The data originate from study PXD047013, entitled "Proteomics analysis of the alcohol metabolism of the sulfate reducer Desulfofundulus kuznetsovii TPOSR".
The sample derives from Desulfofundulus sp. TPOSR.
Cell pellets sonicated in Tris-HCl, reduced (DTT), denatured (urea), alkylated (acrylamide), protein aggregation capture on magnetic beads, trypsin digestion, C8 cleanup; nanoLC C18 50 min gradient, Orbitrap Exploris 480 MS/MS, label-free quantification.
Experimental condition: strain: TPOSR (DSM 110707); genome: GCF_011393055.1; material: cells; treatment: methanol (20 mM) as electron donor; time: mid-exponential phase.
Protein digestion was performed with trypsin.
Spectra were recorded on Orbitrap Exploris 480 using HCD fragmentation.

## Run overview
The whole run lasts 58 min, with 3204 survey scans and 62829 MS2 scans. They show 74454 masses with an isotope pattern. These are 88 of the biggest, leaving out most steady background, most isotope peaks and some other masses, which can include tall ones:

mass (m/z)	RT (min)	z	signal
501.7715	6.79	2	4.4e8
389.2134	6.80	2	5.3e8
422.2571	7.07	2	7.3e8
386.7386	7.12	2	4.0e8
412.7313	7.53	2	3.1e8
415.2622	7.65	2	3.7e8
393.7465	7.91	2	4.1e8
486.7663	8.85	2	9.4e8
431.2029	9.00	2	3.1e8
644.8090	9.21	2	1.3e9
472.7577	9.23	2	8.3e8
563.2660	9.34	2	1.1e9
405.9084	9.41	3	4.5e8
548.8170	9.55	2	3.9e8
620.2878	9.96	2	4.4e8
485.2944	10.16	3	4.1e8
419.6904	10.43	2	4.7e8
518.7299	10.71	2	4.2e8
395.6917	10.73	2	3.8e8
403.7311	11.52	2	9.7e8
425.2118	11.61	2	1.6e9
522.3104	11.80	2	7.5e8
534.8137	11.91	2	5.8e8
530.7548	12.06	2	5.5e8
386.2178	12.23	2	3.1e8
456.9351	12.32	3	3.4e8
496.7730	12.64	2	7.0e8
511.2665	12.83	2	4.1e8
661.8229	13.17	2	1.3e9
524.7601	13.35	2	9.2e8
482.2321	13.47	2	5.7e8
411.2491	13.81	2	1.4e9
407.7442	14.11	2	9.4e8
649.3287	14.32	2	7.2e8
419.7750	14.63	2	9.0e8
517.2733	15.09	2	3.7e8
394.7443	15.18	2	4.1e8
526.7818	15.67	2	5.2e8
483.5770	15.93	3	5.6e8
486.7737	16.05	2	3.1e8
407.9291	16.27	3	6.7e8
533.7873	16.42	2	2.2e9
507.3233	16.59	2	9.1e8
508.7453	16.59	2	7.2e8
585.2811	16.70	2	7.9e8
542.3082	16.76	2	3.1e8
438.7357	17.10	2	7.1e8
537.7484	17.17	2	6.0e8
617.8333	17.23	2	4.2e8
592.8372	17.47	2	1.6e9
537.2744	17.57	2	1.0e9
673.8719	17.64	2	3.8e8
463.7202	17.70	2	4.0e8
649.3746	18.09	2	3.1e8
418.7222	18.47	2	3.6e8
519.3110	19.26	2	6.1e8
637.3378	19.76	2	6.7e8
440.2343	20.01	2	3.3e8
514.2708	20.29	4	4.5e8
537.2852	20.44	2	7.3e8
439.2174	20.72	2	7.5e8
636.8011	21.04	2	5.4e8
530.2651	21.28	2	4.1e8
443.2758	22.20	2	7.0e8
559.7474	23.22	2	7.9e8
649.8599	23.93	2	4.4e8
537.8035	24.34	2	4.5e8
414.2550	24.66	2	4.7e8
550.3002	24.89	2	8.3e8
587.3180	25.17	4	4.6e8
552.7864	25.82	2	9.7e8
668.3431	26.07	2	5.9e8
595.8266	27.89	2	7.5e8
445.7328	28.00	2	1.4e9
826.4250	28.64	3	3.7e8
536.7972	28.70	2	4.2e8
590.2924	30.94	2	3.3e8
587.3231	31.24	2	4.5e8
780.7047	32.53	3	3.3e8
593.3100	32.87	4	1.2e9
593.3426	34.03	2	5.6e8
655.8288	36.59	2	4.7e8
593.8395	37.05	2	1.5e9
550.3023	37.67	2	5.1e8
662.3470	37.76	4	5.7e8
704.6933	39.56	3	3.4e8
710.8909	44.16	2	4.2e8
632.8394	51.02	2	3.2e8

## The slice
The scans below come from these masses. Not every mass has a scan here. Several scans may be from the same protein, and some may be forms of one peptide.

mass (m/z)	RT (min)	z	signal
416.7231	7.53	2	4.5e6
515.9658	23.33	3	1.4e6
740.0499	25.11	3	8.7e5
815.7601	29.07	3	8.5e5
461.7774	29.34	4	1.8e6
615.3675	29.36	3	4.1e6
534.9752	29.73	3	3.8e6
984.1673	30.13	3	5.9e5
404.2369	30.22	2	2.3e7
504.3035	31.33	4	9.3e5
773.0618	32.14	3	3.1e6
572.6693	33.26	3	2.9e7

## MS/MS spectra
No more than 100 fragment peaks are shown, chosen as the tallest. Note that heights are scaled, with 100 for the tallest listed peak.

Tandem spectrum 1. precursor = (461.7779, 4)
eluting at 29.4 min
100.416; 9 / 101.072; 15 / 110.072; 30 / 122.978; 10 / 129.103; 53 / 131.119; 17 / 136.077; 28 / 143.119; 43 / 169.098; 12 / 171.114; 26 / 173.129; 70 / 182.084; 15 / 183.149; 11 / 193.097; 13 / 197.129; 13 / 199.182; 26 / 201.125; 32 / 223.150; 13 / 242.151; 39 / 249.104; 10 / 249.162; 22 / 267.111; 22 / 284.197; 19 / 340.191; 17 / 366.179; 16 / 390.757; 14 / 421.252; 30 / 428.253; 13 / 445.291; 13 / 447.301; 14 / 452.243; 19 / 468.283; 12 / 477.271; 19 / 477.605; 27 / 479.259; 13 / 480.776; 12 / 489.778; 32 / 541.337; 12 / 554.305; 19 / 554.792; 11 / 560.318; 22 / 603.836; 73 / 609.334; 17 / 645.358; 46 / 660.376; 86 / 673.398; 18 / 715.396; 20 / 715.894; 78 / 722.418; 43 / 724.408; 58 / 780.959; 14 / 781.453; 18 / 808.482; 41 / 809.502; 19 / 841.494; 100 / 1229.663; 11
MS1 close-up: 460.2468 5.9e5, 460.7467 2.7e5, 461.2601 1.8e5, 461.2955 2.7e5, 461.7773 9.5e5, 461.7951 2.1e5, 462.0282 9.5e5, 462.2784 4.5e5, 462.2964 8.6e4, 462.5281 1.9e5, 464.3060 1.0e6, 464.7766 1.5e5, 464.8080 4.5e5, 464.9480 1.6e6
Call: LGIIQIVEHPALDAARK (confidence 99%)
Marked peaks: 445.291 is y4, 223.150 is y4²⁺, 560.318 is y5, 673.398 is y6, 841.494 is y8, 421.252 is y8²⁺, 489.778 is y9²⁺, 554.305 is y10²⁺, 603.836 is y11²⁺, 660.376 is y12²⁺, 724.408 is y13²⁺, 780.959 is y14²⁺, 171.114 is b2, 284.197 is b3, 129.103 is y1-H2O, 480.776 is y9-H2O²⁺, 715.396 is y13-H2O²⁺, 715.894 is y13-NH3²⁺, 143.119 is a2, 169.098 is int. PA, 242.151 is int. IQ, 267.111 is int. EH, 366.179 is int. VEH, 101.072 is immonium Q, 110.072 is immonium H

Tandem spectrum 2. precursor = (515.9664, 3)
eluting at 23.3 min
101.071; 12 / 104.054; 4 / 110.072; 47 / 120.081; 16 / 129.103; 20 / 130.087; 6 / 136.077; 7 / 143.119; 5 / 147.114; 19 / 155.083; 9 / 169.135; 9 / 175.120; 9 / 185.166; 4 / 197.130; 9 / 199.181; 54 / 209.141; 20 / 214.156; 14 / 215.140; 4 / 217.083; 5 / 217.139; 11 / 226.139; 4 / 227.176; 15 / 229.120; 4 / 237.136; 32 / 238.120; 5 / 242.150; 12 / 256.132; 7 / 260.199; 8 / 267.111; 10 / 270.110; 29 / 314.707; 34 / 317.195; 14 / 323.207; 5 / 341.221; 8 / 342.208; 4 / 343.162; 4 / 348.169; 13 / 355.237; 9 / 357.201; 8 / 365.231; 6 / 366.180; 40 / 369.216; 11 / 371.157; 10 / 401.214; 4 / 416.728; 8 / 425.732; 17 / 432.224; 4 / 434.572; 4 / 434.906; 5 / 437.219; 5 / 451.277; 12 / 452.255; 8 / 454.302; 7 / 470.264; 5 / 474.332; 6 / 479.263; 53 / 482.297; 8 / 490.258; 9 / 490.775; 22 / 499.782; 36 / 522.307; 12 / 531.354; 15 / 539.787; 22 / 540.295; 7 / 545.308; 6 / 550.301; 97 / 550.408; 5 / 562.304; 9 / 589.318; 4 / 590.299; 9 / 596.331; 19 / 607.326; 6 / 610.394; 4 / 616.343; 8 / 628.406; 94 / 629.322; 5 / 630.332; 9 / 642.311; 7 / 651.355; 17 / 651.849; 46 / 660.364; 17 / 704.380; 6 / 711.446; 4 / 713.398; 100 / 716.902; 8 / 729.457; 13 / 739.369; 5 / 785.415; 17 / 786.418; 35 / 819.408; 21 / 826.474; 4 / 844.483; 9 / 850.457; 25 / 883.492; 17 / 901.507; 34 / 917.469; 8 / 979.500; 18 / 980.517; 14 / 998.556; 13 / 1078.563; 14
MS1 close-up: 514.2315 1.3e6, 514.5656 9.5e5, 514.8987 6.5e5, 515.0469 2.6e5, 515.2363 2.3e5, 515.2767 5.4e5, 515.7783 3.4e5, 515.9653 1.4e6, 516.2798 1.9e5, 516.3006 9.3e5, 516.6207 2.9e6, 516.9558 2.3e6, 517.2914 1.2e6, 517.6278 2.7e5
Call: IIQIVEHPALDAAR (confidence 99%)
Marked peaks: 175.120 is y1, 317.195 is y3, 432.224 is y4, 545.308 is y5, 616.343 is y6, 713.398 is y7, 357.201 is y7²⁺, 850.457 is y8, 425.732 is y8²⁺, 979.500 is y9, 490.258 is y9²⁺, 1078.563 is y10, 539.787 is y10²⁺, 596.331 is y11²⁺, 660.364 is y12²⁺, 716.902 is y13²⁺, 227.176 is b2, 355.237 is b3, 416.728 is y8-H2O²⁺, 651.355 is y12-H2O²⁺, 651.849 is y12-NH3²⁺, 199.181 is a2, 341.221 is int. QIV, 348.169 is int. VEH-H2O, 366.180 is int. VEH, 454.302 is int. IQIV, 470.264 is int. QIVE, 479.263 is int. IVEH, 101.071 is immonium Q, 110.072 is immonium H

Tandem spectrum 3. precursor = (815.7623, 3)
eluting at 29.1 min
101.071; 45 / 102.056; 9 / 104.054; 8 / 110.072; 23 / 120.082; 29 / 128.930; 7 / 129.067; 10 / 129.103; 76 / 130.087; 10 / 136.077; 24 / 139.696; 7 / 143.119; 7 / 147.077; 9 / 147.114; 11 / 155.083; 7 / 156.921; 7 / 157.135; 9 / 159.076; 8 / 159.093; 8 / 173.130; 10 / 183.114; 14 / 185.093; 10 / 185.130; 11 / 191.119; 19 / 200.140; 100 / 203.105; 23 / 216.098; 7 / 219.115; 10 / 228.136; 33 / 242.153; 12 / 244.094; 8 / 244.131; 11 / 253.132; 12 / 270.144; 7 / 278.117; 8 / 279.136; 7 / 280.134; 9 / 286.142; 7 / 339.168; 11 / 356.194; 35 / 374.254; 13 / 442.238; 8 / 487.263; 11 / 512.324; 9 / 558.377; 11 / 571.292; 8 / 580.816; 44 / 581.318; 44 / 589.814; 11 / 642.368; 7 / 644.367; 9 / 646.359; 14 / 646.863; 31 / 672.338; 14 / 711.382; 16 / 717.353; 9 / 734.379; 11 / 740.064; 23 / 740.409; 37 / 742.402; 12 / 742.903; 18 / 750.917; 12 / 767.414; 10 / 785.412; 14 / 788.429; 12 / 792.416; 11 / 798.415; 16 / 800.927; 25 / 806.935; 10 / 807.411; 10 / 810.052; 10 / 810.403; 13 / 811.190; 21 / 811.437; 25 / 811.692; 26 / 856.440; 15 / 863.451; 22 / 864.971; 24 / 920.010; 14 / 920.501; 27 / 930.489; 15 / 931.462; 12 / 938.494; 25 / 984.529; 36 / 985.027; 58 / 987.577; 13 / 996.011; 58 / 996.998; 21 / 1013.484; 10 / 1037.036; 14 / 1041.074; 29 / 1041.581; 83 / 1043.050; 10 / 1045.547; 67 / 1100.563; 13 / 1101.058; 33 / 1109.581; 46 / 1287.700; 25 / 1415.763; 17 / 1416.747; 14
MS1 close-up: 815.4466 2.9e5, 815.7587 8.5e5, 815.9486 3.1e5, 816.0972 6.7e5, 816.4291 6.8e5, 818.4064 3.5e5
Call: NLQVDFQNAQGDQSTLQAIARK (confidence 99%)
Marked peaks: 147.114 is y1, 374.254 is y3, 558.377 is y5, 987.577 is y9, 1287.700 is y12, 644.367 is y12²⁺, 1415.763 is y13, 800.927 is y15²⁺, 864.971 is y16²⁺, 938.494 is y17²⁺, 996.011 is y18²⁺, 1045.547 is y19²⁺, 1109.581 is y20²⁺, 228.136 is b2, 356.194 is b3, 717.353 is b6, 129.103 is y1-H2O, 130.087 is y1-NH3, 792.416 is y15-NH3²⁺, 856.440 is y16-NH3²⁺, 1037.036 is y19-NH3²⁺, 1100.563 is y20-H2O²⁺, 1101.058 is y20-NH3²⁺, 339.168 is b3-NH3, 1013.484 is b9-NH3, 200.140 is a2, 101.071 is immonium Q, 120.082 is immonium F

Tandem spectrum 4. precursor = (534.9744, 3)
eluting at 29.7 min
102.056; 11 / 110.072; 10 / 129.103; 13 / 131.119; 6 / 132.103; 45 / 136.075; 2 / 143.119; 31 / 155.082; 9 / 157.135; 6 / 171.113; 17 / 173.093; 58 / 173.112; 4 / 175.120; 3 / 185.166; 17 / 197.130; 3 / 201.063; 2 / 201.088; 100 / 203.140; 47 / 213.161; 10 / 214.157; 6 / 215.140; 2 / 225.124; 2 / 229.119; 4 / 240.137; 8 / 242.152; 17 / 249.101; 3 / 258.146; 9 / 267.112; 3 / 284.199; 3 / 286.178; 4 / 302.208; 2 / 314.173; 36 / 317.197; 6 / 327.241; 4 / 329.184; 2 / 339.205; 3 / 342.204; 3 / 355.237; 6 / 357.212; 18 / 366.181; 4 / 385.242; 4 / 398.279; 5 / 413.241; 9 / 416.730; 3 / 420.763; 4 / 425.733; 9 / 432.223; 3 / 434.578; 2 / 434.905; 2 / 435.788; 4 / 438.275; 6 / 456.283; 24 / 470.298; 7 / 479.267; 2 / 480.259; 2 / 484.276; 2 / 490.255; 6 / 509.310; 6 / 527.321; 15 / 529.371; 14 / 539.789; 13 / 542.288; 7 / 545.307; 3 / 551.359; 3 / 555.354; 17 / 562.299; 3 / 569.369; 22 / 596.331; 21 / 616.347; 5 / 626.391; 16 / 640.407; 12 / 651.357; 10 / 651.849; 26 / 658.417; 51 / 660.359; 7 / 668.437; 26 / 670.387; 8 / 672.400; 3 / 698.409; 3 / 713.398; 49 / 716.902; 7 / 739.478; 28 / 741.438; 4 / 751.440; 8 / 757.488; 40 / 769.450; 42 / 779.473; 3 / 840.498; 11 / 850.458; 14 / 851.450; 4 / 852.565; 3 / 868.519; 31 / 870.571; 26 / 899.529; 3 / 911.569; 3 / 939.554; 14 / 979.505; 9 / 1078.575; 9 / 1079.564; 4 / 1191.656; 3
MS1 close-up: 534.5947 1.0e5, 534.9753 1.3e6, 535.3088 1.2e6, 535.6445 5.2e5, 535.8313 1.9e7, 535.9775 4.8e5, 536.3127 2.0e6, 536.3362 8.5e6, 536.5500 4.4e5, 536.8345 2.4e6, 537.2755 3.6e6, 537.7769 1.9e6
Compared with scan 2, the neutral mass is about 57.02 Da heavier. The peaks in common include scan 2's y8²⁺, y9, y9²⁺, y10, y10²⁺, y11²⁺, y12²⁺ and y13²⁺. Moved by the same mass: that scan's b2 to 284.199 (b3 here).
Call: GIIQIVEHPALDAAR (confidence 99%)
Marked peaks: 175.120 is y1, 317.197 is y3, 432.223 is y4, 545.307 is y5, 616.347 is y6, 713.398 is y7, 850.458 is y8, 425.733 is y8²⁺, 979.505 is y9, 490.255 is y9²⁺, 1078.575 is y10, 539.789 is y10²⁺, 1191.656 is y11, 596.331 is y11²⁺, 660.359 is y12²⁺, 716.902 is y13²⁺, 171.113 is b2, 284.199 is b3, 416.730 is y8-H2O²⁺, 651.357 is y12-H2O²⁺, 651.849 is y12-NH3²⁺, 143.119 is a2, 342.204 is int. IVE, 355.237 is int. IIQ, 366.181 is int. VEH, 479.267 is int. IVEH, 102.056 is immonium E, 110.072 is immonium H

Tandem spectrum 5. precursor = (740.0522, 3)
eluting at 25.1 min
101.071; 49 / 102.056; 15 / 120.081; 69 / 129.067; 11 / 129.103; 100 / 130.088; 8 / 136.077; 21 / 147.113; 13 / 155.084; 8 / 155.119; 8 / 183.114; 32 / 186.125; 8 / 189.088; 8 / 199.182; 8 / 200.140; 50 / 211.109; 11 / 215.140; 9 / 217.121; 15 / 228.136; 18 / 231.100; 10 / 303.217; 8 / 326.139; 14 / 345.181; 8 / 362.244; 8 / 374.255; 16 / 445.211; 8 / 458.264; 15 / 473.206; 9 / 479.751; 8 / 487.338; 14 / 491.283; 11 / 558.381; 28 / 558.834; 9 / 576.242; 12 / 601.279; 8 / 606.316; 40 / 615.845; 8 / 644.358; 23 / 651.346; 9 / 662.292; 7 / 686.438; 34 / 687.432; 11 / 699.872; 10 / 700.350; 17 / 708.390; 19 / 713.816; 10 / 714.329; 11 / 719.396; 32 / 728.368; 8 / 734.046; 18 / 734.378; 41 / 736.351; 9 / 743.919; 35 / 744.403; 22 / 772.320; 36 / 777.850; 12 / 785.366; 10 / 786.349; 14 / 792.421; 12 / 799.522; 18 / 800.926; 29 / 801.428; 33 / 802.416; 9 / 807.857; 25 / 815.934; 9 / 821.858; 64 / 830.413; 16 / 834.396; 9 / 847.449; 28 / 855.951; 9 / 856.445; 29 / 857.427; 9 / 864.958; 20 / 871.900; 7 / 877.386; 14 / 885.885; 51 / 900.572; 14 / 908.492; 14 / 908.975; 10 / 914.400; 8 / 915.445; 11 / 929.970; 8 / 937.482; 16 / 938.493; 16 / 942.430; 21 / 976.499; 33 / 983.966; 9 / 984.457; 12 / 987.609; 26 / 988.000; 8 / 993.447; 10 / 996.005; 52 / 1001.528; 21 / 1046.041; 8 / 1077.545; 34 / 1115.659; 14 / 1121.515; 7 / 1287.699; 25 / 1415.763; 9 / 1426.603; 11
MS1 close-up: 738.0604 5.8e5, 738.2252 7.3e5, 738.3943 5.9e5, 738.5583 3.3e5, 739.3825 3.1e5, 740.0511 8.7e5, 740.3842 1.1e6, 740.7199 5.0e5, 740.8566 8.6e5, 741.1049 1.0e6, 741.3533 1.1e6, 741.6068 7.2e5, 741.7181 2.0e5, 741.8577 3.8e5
Compared with scan 3, the neutral mass is about 227.13 Da lighter. The peaks in common include that scan's y5, y12, y12²⁺, y13, y15²⁺, y16²⁺, y17²⁺ and y18²⁺.
Call: QVDFQNAQGDQSTLQAIARK (confidence 99%)
Marked peaks: 147.113 is y1, 303.217 is y2, 374.255 is y3, 487.338 is y4, 558.381 is y5, 686.438 is y6, 799.522 is y7, 900.572 is y8, 987.609 is y9, 1115.659 is y10, 615.845 is y11²⁺, 1287.699 is y12, 644.358 is y12²⁺, 1415.763 is y13, 708.390 is y13²⁺, 743.919 is y14²⁺, 800.926 is y15²⁺, 864.958 is y16²⁺, 938.493 is y17²⁺, 996.005 is y18²⁺, 228.136 is b2, 129.103 is y1-H2O, 130.088 is y1-NH3, 699.872 is y13-NH3²⁺, 792.421 is y15-NH3²⁺, 855.951 is y16-H2O²⁺, 856.445 is y16-NH3²⁺, 929.970 is y17-NH3²⁺, 211.109 is b2-NH3, 326.139 is b3-NH3, 473.206 is b4-NH3, 714.329 is b6-H2O, 785.366 is b7-H2O, 786.349 is b7-NH3, 914.400 is b8-NH3, 101.071 is a1, 200.140 is a2, 734.046 is prec-H2O³⁺, 734.378 is prec-NH3³⁺, 189.088 is int. ST, 215.140 is int. TL, 120.081 is immonium F, 801.428 is y15²⁺ isotope

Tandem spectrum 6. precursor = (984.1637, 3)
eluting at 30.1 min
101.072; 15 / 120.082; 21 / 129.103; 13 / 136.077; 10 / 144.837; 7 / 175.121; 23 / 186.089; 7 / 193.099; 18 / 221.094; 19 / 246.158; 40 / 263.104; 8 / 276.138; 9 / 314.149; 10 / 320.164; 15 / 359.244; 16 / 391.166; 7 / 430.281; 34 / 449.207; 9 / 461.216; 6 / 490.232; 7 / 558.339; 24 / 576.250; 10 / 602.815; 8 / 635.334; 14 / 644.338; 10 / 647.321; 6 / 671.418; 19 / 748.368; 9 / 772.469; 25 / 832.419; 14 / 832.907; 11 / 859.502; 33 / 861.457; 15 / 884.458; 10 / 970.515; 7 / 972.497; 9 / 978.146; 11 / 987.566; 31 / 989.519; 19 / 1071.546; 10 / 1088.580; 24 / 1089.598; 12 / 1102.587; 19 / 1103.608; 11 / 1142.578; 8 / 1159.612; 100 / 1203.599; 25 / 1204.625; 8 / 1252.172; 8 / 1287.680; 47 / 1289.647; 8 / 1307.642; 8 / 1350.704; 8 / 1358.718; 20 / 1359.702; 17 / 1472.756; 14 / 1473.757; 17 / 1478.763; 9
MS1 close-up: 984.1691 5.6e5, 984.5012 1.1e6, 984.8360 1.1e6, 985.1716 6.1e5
Call: GYVEGKNLQVDFQNAQGDQSTLQAIAR (confidence 99%)
Marked peaks: 175.121 is y1, 246.158 is y2, 359.244 is y3, 430.281 is y4, 558.339 is y5, 671.418 is y6, 772.469 is y7, 859.502 is y8, 987.566 is y9, 1102.587 is y10, 1159.612 is y11, 1287.680 is y12, 644.338 is y12²⁺, 1358.718 is y13, 1472.756 is y14, 221.094 is b2, 320.164 is b3, 449.207 is b4, 748.368 is b7, 861.457 is b8, 989.519 is b9, 1088.580 is b10, 1203.599 is b11, 1350.704 is b12, 1478.763 is b13, 832.419 is b15²⁺, 1142.578 is y11-NH3, 635.334 is y12-H2O²⁺, 1307.642 is y24-NH3²⁺, 972.497 is b9-NH3, 1071.546 is b10-NH3, 193.099 is a2, 978.146 is prec-H2O³⁺, 186.089 is int. NA, 263.104 is int. DF, 276.138 is int. FQ, 314.149 is int. QNA, 391.166 is int. DFQ, 461.216 is int. FQNA, 490.232 is int. QVDF, 101.072 is immonium Q, 120.082 is immonium F, 136.077 is immonium Y, 1473.757 is y14 isotope

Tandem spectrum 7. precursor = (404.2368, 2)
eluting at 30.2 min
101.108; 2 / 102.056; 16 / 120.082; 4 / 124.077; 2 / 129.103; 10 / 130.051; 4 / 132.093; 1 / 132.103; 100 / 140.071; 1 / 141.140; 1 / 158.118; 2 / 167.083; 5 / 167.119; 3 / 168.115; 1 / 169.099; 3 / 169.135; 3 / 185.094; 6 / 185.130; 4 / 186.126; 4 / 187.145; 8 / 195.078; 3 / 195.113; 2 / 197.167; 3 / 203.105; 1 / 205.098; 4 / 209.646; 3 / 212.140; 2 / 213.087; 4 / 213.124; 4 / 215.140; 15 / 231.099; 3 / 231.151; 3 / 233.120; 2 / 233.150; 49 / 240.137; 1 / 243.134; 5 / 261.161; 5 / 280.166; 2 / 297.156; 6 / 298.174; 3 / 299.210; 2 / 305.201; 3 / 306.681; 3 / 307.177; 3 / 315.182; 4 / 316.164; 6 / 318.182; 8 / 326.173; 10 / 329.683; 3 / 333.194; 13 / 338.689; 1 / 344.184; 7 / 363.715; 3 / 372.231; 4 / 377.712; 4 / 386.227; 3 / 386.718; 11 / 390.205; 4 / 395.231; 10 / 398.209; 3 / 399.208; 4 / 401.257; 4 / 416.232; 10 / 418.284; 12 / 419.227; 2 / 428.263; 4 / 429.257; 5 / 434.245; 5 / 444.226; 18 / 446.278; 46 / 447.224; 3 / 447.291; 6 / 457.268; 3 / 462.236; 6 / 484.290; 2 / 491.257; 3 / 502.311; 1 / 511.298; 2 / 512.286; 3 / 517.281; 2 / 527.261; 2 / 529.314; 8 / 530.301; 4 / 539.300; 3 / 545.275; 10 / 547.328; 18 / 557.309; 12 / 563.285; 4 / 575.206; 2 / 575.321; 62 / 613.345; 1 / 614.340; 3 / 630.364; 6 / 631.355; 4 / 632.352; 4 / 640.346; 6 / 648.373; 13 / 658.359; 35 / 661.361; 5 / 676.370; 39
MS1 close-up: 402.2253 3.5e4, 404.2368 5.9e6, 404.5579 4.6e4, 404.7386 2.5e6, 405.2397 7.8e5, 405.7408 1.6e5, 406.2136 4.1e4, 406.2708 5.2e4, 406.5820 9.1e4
Call: KGFLETL (confidence 95%)
Marked peaks: 132.103 is y1, 233.150 is y2, 186.126 is b2, 333.194 is b3, 446.278 is b4, 575.321 is b5, 676.370 is b6, 338.689 is b6²⁺, 215.140 is y2-H2O, 344.184 is y3-H2O, 457.268 is y4-H2O, 661.361 is y6-H2O, 168.115 is b2-H2O, 169.099 is b2-NH3, 315.182 is b3-H2O, 316.164 is b3-NH3, 428.263 is b4-H2O, 557.309 is b5-H2O, 658.359 is b6-H2O, 329.683 is b6-H2O²⁺, 101.108 is a1, 305.201 is a3, 418.284 is a4, 547.328 is a5, 648.373 is a6, 395.231 is prec-H2O²⁺, 203.105 is int. ET-CO, 205.098 is int. GF, 213.087 is int. ET-H2O, 231.099 is int. ET, 243.134 is int. LE, 261.161 is int. FL, 318.182 is int. GFL, 390.205 is int. FLE, 447.224 is int. GFLE, 102.056 is immonium E, 120.082 is immonium F

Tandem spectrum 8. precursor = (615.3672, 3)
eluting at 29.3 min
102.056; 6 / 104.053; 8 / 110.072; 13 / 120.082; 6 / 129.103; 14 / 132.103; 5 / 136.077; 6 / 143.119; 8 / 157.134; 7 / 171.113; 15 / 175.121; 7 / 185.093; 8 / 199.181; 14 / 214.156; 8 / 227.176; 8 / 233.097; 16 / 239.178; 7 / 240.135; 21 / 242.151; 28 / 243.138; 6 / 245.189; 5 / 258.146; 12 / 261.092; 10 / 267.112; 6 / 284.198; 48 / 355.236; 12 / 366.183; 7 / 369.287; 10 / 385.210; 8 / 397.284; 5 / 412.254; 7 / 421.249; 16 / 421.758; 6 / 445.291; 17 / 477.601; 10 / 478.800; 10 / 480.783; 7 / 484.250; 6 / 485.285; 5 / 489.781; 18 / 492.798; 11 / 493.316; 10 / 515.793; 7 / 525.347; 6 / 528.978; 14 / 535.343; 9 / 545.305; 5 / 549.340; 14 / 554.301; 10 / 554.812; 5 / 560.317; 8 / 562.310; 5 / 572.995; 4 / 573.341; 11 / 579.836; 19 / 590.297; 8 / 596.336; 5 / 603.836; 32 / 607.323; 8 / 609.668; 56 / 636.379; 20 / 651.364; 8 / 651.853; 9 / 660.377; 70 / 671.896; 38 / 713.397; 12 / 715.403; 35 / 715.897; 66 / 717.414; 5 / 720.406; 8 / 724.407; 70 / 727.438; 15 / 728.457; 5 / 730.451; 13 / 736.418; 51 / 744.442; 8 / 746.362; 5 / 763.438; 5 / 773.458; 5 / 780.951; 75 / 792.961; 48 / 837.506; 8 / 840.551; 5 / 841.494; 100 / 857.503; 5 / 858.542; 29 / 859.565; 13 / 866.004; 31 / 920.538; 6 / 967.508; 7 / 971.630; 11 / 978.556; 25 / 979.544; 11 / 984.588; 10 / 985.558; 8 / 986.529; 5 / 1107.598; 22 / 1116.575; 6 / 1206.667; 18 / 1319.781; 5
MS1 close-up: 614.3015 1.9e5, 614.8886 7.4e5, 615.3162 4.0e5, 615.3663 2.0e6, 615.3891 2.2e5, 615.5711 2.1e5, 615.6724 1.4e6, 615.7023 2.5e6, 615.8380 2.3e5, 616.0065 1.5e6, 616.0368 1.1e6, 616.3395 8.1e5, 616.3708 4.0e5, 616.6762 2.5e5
The same neutral mass as scan 1, at another charge and at about the same time. The peaks in common include scan 1's y8, y8²⁺, y9²⁺, y10²⁺, y11²⁺, y12²⁺, y13²⁺ and y14²⁺.
Call: LGIIQIVEHPALDAARK (confidence 99%)
Marked peaks: 445.291 is y4, 560.317 is y5, 744.442 is y7, 841.494 is y8, 421.249 is y8²⁺, 978.556 is y9, 489.781 is y9²⁺, 1107.598 is y10, 554.301 is y10²⁺, 1206.667 is y11, 603.836 is y11²⁺, 660.377 is y12²⁺, 724.407 is y13²⁺, 780.951 is y14²⁺, 866.004 is y16²⁺, 171.113 is b2, 284.198 is b3, 397.284 is b4, 525.347 is b5, 129.103 is y1-H2O, 715.403 is y13-H2O²⁺, 715.897 is y13-NH3²⁺, 143.119 is a2, 369.287 is a4, 199.181 is int. II-CO, 214.156 is int. IQ-CO, 227.176 is int. II, 242.151 is int. IQ, 267.112 is int. EH, 355.236 is int. IIQ, 102.056 is immonium E, 110.072 is immonium H

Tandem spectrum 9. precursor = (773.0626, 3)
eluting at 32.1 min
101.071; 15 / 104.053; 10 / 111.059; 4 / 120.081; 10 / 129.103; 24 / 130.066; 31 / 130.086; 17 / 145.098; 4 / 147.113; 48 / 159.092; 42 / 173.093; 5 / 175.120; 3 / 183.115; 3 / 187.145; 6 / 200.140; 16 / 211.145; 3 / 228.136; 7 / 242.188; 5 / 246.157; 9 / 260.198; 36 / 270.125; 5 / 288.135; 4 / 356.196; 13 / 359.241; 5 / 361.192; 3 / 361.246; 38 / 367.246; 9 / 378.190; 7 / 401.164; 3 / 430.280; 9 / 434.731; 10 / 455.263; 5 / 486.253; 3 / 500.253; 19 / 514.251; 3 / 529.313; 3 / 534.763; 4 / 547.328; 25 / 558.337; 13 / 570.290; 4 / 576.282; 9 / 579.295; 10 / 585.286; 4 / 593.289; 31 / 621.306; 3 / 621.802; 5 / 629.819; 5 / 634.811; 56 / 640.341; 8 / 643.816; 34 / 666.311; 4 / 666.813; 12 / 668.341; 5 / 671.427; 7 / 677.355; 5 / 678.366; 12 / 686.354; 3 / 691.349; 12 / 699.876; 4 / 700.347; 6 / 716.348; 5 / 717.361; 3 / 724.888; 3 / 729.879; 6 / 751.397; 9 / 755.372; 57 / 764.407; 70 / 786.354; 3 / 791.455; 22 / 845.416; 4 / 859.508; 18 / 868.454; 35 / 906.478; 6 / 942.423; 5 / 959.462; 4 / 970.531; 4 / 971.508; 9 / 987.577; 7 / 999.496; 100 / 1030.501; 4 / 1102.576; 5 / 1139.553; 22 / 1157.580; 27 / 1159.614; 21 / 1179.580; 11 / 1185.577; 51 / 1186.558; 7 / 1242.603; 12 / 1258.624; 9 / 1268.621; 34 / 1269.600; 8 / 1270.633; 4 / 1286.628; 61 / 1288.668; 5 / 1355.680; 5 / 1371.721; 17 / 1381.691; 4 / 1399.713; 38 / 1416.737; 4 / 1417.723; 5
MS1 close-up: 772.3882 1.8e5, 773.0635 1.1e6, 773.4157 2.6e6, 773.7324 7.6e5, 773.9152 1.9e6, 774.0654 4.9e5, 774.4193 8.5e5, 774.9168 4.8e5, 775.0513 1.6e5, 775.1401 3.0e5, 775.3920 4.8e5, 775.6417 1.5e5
Compared with scan 3, the neutral mass is about 128.10 Da lighter. The peaks in common include scan 3's b2, b3 and b6. Moved by the same mass: scan 3's y3 to 246.157 (y2 here), y5 to 430.280 (y4 here), y12 to 1159.614 (y11 here).
Call: NLQVDFQNAQGDQSTLQAIAR (confidence 90%)
Marked peaks: 175.120 is y1, 246.157 is y2, 359.241 is y3, 430.280 is y4, 558.337 is y5, 671.427 is y6, 859.508 is y8, 987.577 is y9, 1102.576 is y10, 1159.614 is y11, 228.136 is b2, 356.196 is b3, 455.263 is b4, 570.290 is b5, 717.361 is b6, 845.416 is b7, 959.462 is b8, 1030.501 is b9, 970.531 is y9-NH3, 1270.633 is y12-NH3, 700.347 is b6-NH3, 942.423 is b8-NH3, 200.140 is a2, 101.071 is immonium Q, 120.081 is immonium F

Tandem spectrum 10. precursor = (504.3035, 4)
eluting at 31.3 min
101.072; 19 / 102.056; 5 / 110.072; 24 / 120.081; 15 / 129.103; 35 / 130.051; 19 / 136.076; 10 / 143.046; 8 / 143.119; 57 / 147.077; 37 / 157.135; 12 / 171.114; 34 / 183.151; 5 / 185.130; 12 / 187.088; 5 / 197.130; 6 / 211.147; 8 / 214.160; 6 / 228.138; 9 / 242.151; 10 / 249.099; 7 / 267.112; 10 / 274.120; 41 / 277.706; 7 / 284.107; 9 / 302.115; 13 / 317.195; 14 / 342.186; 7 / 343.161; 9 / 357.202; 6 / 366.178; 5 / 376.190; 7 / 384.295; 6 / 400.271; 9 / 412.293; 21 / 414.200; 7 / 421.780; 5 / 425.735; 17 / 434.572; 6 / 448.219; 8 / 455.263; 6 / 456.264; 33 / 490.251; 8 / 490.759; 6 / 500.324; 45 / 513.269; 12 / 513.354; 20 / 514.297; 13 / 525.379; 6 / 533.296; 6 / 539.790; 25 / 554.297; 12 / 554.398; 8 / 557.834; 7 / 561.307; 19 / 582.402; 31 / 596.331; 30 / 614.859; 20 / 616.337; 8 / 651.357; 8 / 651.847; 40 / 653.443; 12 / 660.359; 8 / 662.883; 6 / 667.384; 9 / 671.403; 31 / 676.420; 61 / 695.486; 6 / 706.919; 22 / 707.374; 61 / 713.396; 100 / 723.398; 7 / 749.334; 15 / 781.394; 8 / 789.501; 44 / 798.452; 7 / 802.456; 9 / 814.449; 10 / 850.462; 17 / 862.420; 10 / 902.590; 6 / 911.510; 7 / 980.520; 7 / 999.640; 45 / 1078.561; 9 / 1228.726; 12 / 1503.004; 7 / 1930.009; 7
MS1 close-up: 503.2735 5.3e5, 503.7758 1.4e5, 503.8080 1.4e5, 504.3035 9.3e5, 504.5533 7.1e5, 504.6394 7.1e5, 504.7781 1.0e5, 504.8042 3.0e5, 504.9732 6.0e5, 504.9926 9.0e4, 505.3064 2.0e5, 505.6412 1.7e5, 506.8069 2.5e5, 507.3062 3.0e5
Relative to scan 4, this peptide measures about 411.28 Da heavier. Shared peaks include that scan's y7, y8, y8²⁺, y9²⁺, y10, y10²⁺, y11²⁺ and y12²⁺. Moved by the same mass: scan 4's b2 to 582.402 (b6 here), b3 to 695.486 (b7 here).
Call: AVKLGIIQIVEHPALDAAR (confidence 98%)
Marked peaks: 317.195 is y3, 616.337 is y6, 713.396 is y7, 357.202 is y7²⁺, 850.462 is y8, 425.735 is y8²⁺, 490.251 is y9²⁺, 1078.561 is y10, 539.790 is y10²⁺, 596.331 is y11²⁺, 660.359 is y12²⁺, 171.114 is b2, 412.293 is b4, 582.402 is b6, 695.486 is b7, 651.357 is y12-H2O²⁺, 651.847 is y12-NH3²⁺, 143.119 is a2, 366.178 is int. VEH, 101.072 is immonium Q, 102.056 is immonium E, 110.072 is immonium H

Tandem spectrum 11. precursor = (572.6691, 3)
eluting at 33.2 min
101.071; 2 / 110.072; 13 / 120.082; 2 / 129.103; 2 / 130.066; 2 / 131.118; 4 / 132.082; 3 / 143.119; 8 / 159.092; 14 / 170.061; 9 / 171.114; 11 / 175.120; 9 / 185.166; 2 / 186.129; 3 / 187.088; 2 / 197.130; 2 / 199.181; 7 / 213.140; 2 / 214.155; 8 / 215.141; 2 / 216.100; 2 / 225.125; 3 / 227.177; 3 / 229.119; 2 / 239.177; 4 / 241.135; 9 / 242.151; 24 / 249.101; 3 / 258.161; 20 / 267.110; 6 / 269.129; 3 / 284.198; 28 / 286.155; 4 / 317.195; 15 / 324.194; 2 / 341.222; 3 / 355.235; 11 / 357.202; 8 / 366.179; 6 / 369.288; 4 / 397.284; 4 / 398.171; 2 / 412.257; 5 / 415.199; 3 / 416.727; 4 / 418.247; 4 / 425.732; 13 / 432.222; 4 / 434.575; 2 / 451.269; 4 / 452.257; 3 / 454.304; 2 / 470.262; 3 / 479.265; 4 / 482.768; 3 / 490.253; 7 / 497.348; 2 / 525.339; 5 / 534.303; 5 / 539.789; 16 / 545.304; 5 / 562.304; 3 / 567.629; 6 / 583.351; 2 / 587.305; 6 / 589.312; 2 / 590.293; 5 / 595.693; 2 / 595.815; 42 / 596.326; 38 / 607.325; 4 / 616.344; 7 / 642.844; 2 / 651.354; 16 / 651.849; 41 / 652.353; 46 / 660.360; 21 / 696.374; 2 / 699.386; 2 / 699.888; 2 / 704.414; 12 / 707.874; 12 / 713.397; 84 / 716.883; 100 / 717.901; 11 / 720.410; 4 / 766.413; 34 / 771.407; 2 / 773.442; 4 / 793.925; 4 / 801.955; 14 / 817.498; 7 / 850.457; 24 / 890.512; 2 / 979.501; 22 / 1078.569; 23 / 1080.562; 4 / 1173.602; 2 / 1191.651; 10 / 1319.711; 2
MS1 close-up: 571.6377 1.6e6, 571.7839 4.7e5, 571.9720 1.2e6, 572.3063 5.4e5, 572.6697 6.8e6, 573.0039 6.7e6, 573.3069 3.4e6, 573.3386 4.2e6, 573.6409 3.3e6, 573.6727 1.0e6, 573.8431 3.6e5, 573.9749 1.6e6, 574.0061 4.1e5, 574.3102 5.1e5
Compared with scan 4, this peptide measures about 113.08 Da heavier. Recurring here: that scan's y8²⁺, y9, y9²⁺, y10, y10²⁺, y11, y11²⁺ and y12²⁺. Shifted by that mass, divided by the ion's charge: that scan's b2 to 284.198 (b3 here), b3 to 397.284 (b4 here), y13²⁺ to 773.442 (y14²⁺ here).
Call: LGIIQIVEHPALDAAR (confidence 99%)
Marked peaks: 175.120 is y1, 317.195 is y3, 432.222 is y4, 545.304 is y5, 616.344 is y6, 713.397 is y7, 357.202 is y7²⁺, 850.457 is y8, 425.732 is y8²⁺, 979.501 is y9, 490.253 is y9²⁺, 1078.569 is y10, 539.789 is y10²⁺, 1191.651 is y11, 596.326 is y11²⁺, 1319.711 is y12, 660.360 is y12²⁺, 773.442 is y14²⁺, 801.955 is y15²⁺, 171.114 is b2, 284.198 is b3, 397.284 is b4, 525.339 is b5, 415.199 is y4-NH3, 696.374 is y7-NH3, 416.727 is y8-H2O²⁺, 651.354 is y12-H2O²⁺, 651.849 is y12-NH3²⁺, 143.119 is a2, 369.288 is a4, 497.348 is a5, 199.181 is int. II-CO, 214.155 is int. IQ-CO, 227.177 is int. II, 229.119 is int. VE, 242.151 is int. IQ, 249.101 is int. EH-H2O, 267.110 is int. EH, 341.222 is int. QIV, 355.235 is int. IIQ, 366.179 is int. VEH, 412.257 is int. GIIQ, 454.304 is int. IQIV, 470.262 is int. QIVE, 479.265 is int. IVEH, 101.071 is immonium Q, 110.072 is immonium H, 652.353 is y12-NH3²⁺ isotope

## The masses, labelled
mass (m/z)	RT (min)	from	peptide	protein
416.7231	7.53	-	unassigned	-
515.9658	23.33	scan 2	IIQIVEHPALDAAR	Putative ABC transport system substrate-binding protein (A0A1M6JRJ3)
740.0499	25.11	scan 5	QVDFQNAQGDQSTLQAIARK	Putative ABC transport system substrate-binding protein (A0A1M6JRJ3)
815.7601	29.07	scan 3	NLQVDFQNAQGDQSTLQAIARK	Putative ABC transport system substrate-binding protein (A0A1M6JRJ3)
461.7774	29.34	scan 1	LGIIQIVEHPALDAARK	Putative ABC transport system substrate-binding protein (A0A1M6JRJ3)
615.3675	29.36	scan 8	LGIIQIVEHPALDAARK	Putative ABC transport system substrate-binding protein (A0A1M6JRJ3)
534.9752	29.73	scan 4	GIIQIVEHPALDAAR	Putative ABC transport system substrate-binding protein (A0A1M6JRJ3)
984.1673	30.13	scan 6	GYVEGKNLQVDFQNAQGDQSTLQAIAR	Putative ABC transport system substrate-binding protein (A0A1M6JRJ3)
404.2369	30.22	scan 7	KGFLETL	Putative ABC transport system substrate-binding protein (A0A1M6JRJ3)
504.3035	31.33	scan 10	AVKLGIIQIVEHPALDAAR	Putative ABC transport system substrate-binding protein (A0A1M6JRJ3)
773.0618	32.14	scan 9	NLQVDFQNAQGDQSTLQAIAR	Putative ABC transport system substrate-binding protein (A0A1M6JRJ3)
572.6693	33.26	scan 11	LGIIQIVEHPALDAAR	Putative ABC transport system substrate-binding protein (A0A1M6JRJ3)

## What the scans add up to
- Scans 1, 2, 3, 4, 5, 6, 7, 8, 9, 10 and 11: 10 peptides of Putative ABC transport system substrate-binding protein (SAMN02745219_02680, A0A1M6JRJ3, Desulfofundulus thermosubterraneus). These scans cover residues 35-60 and 64-91 of its 330 residues.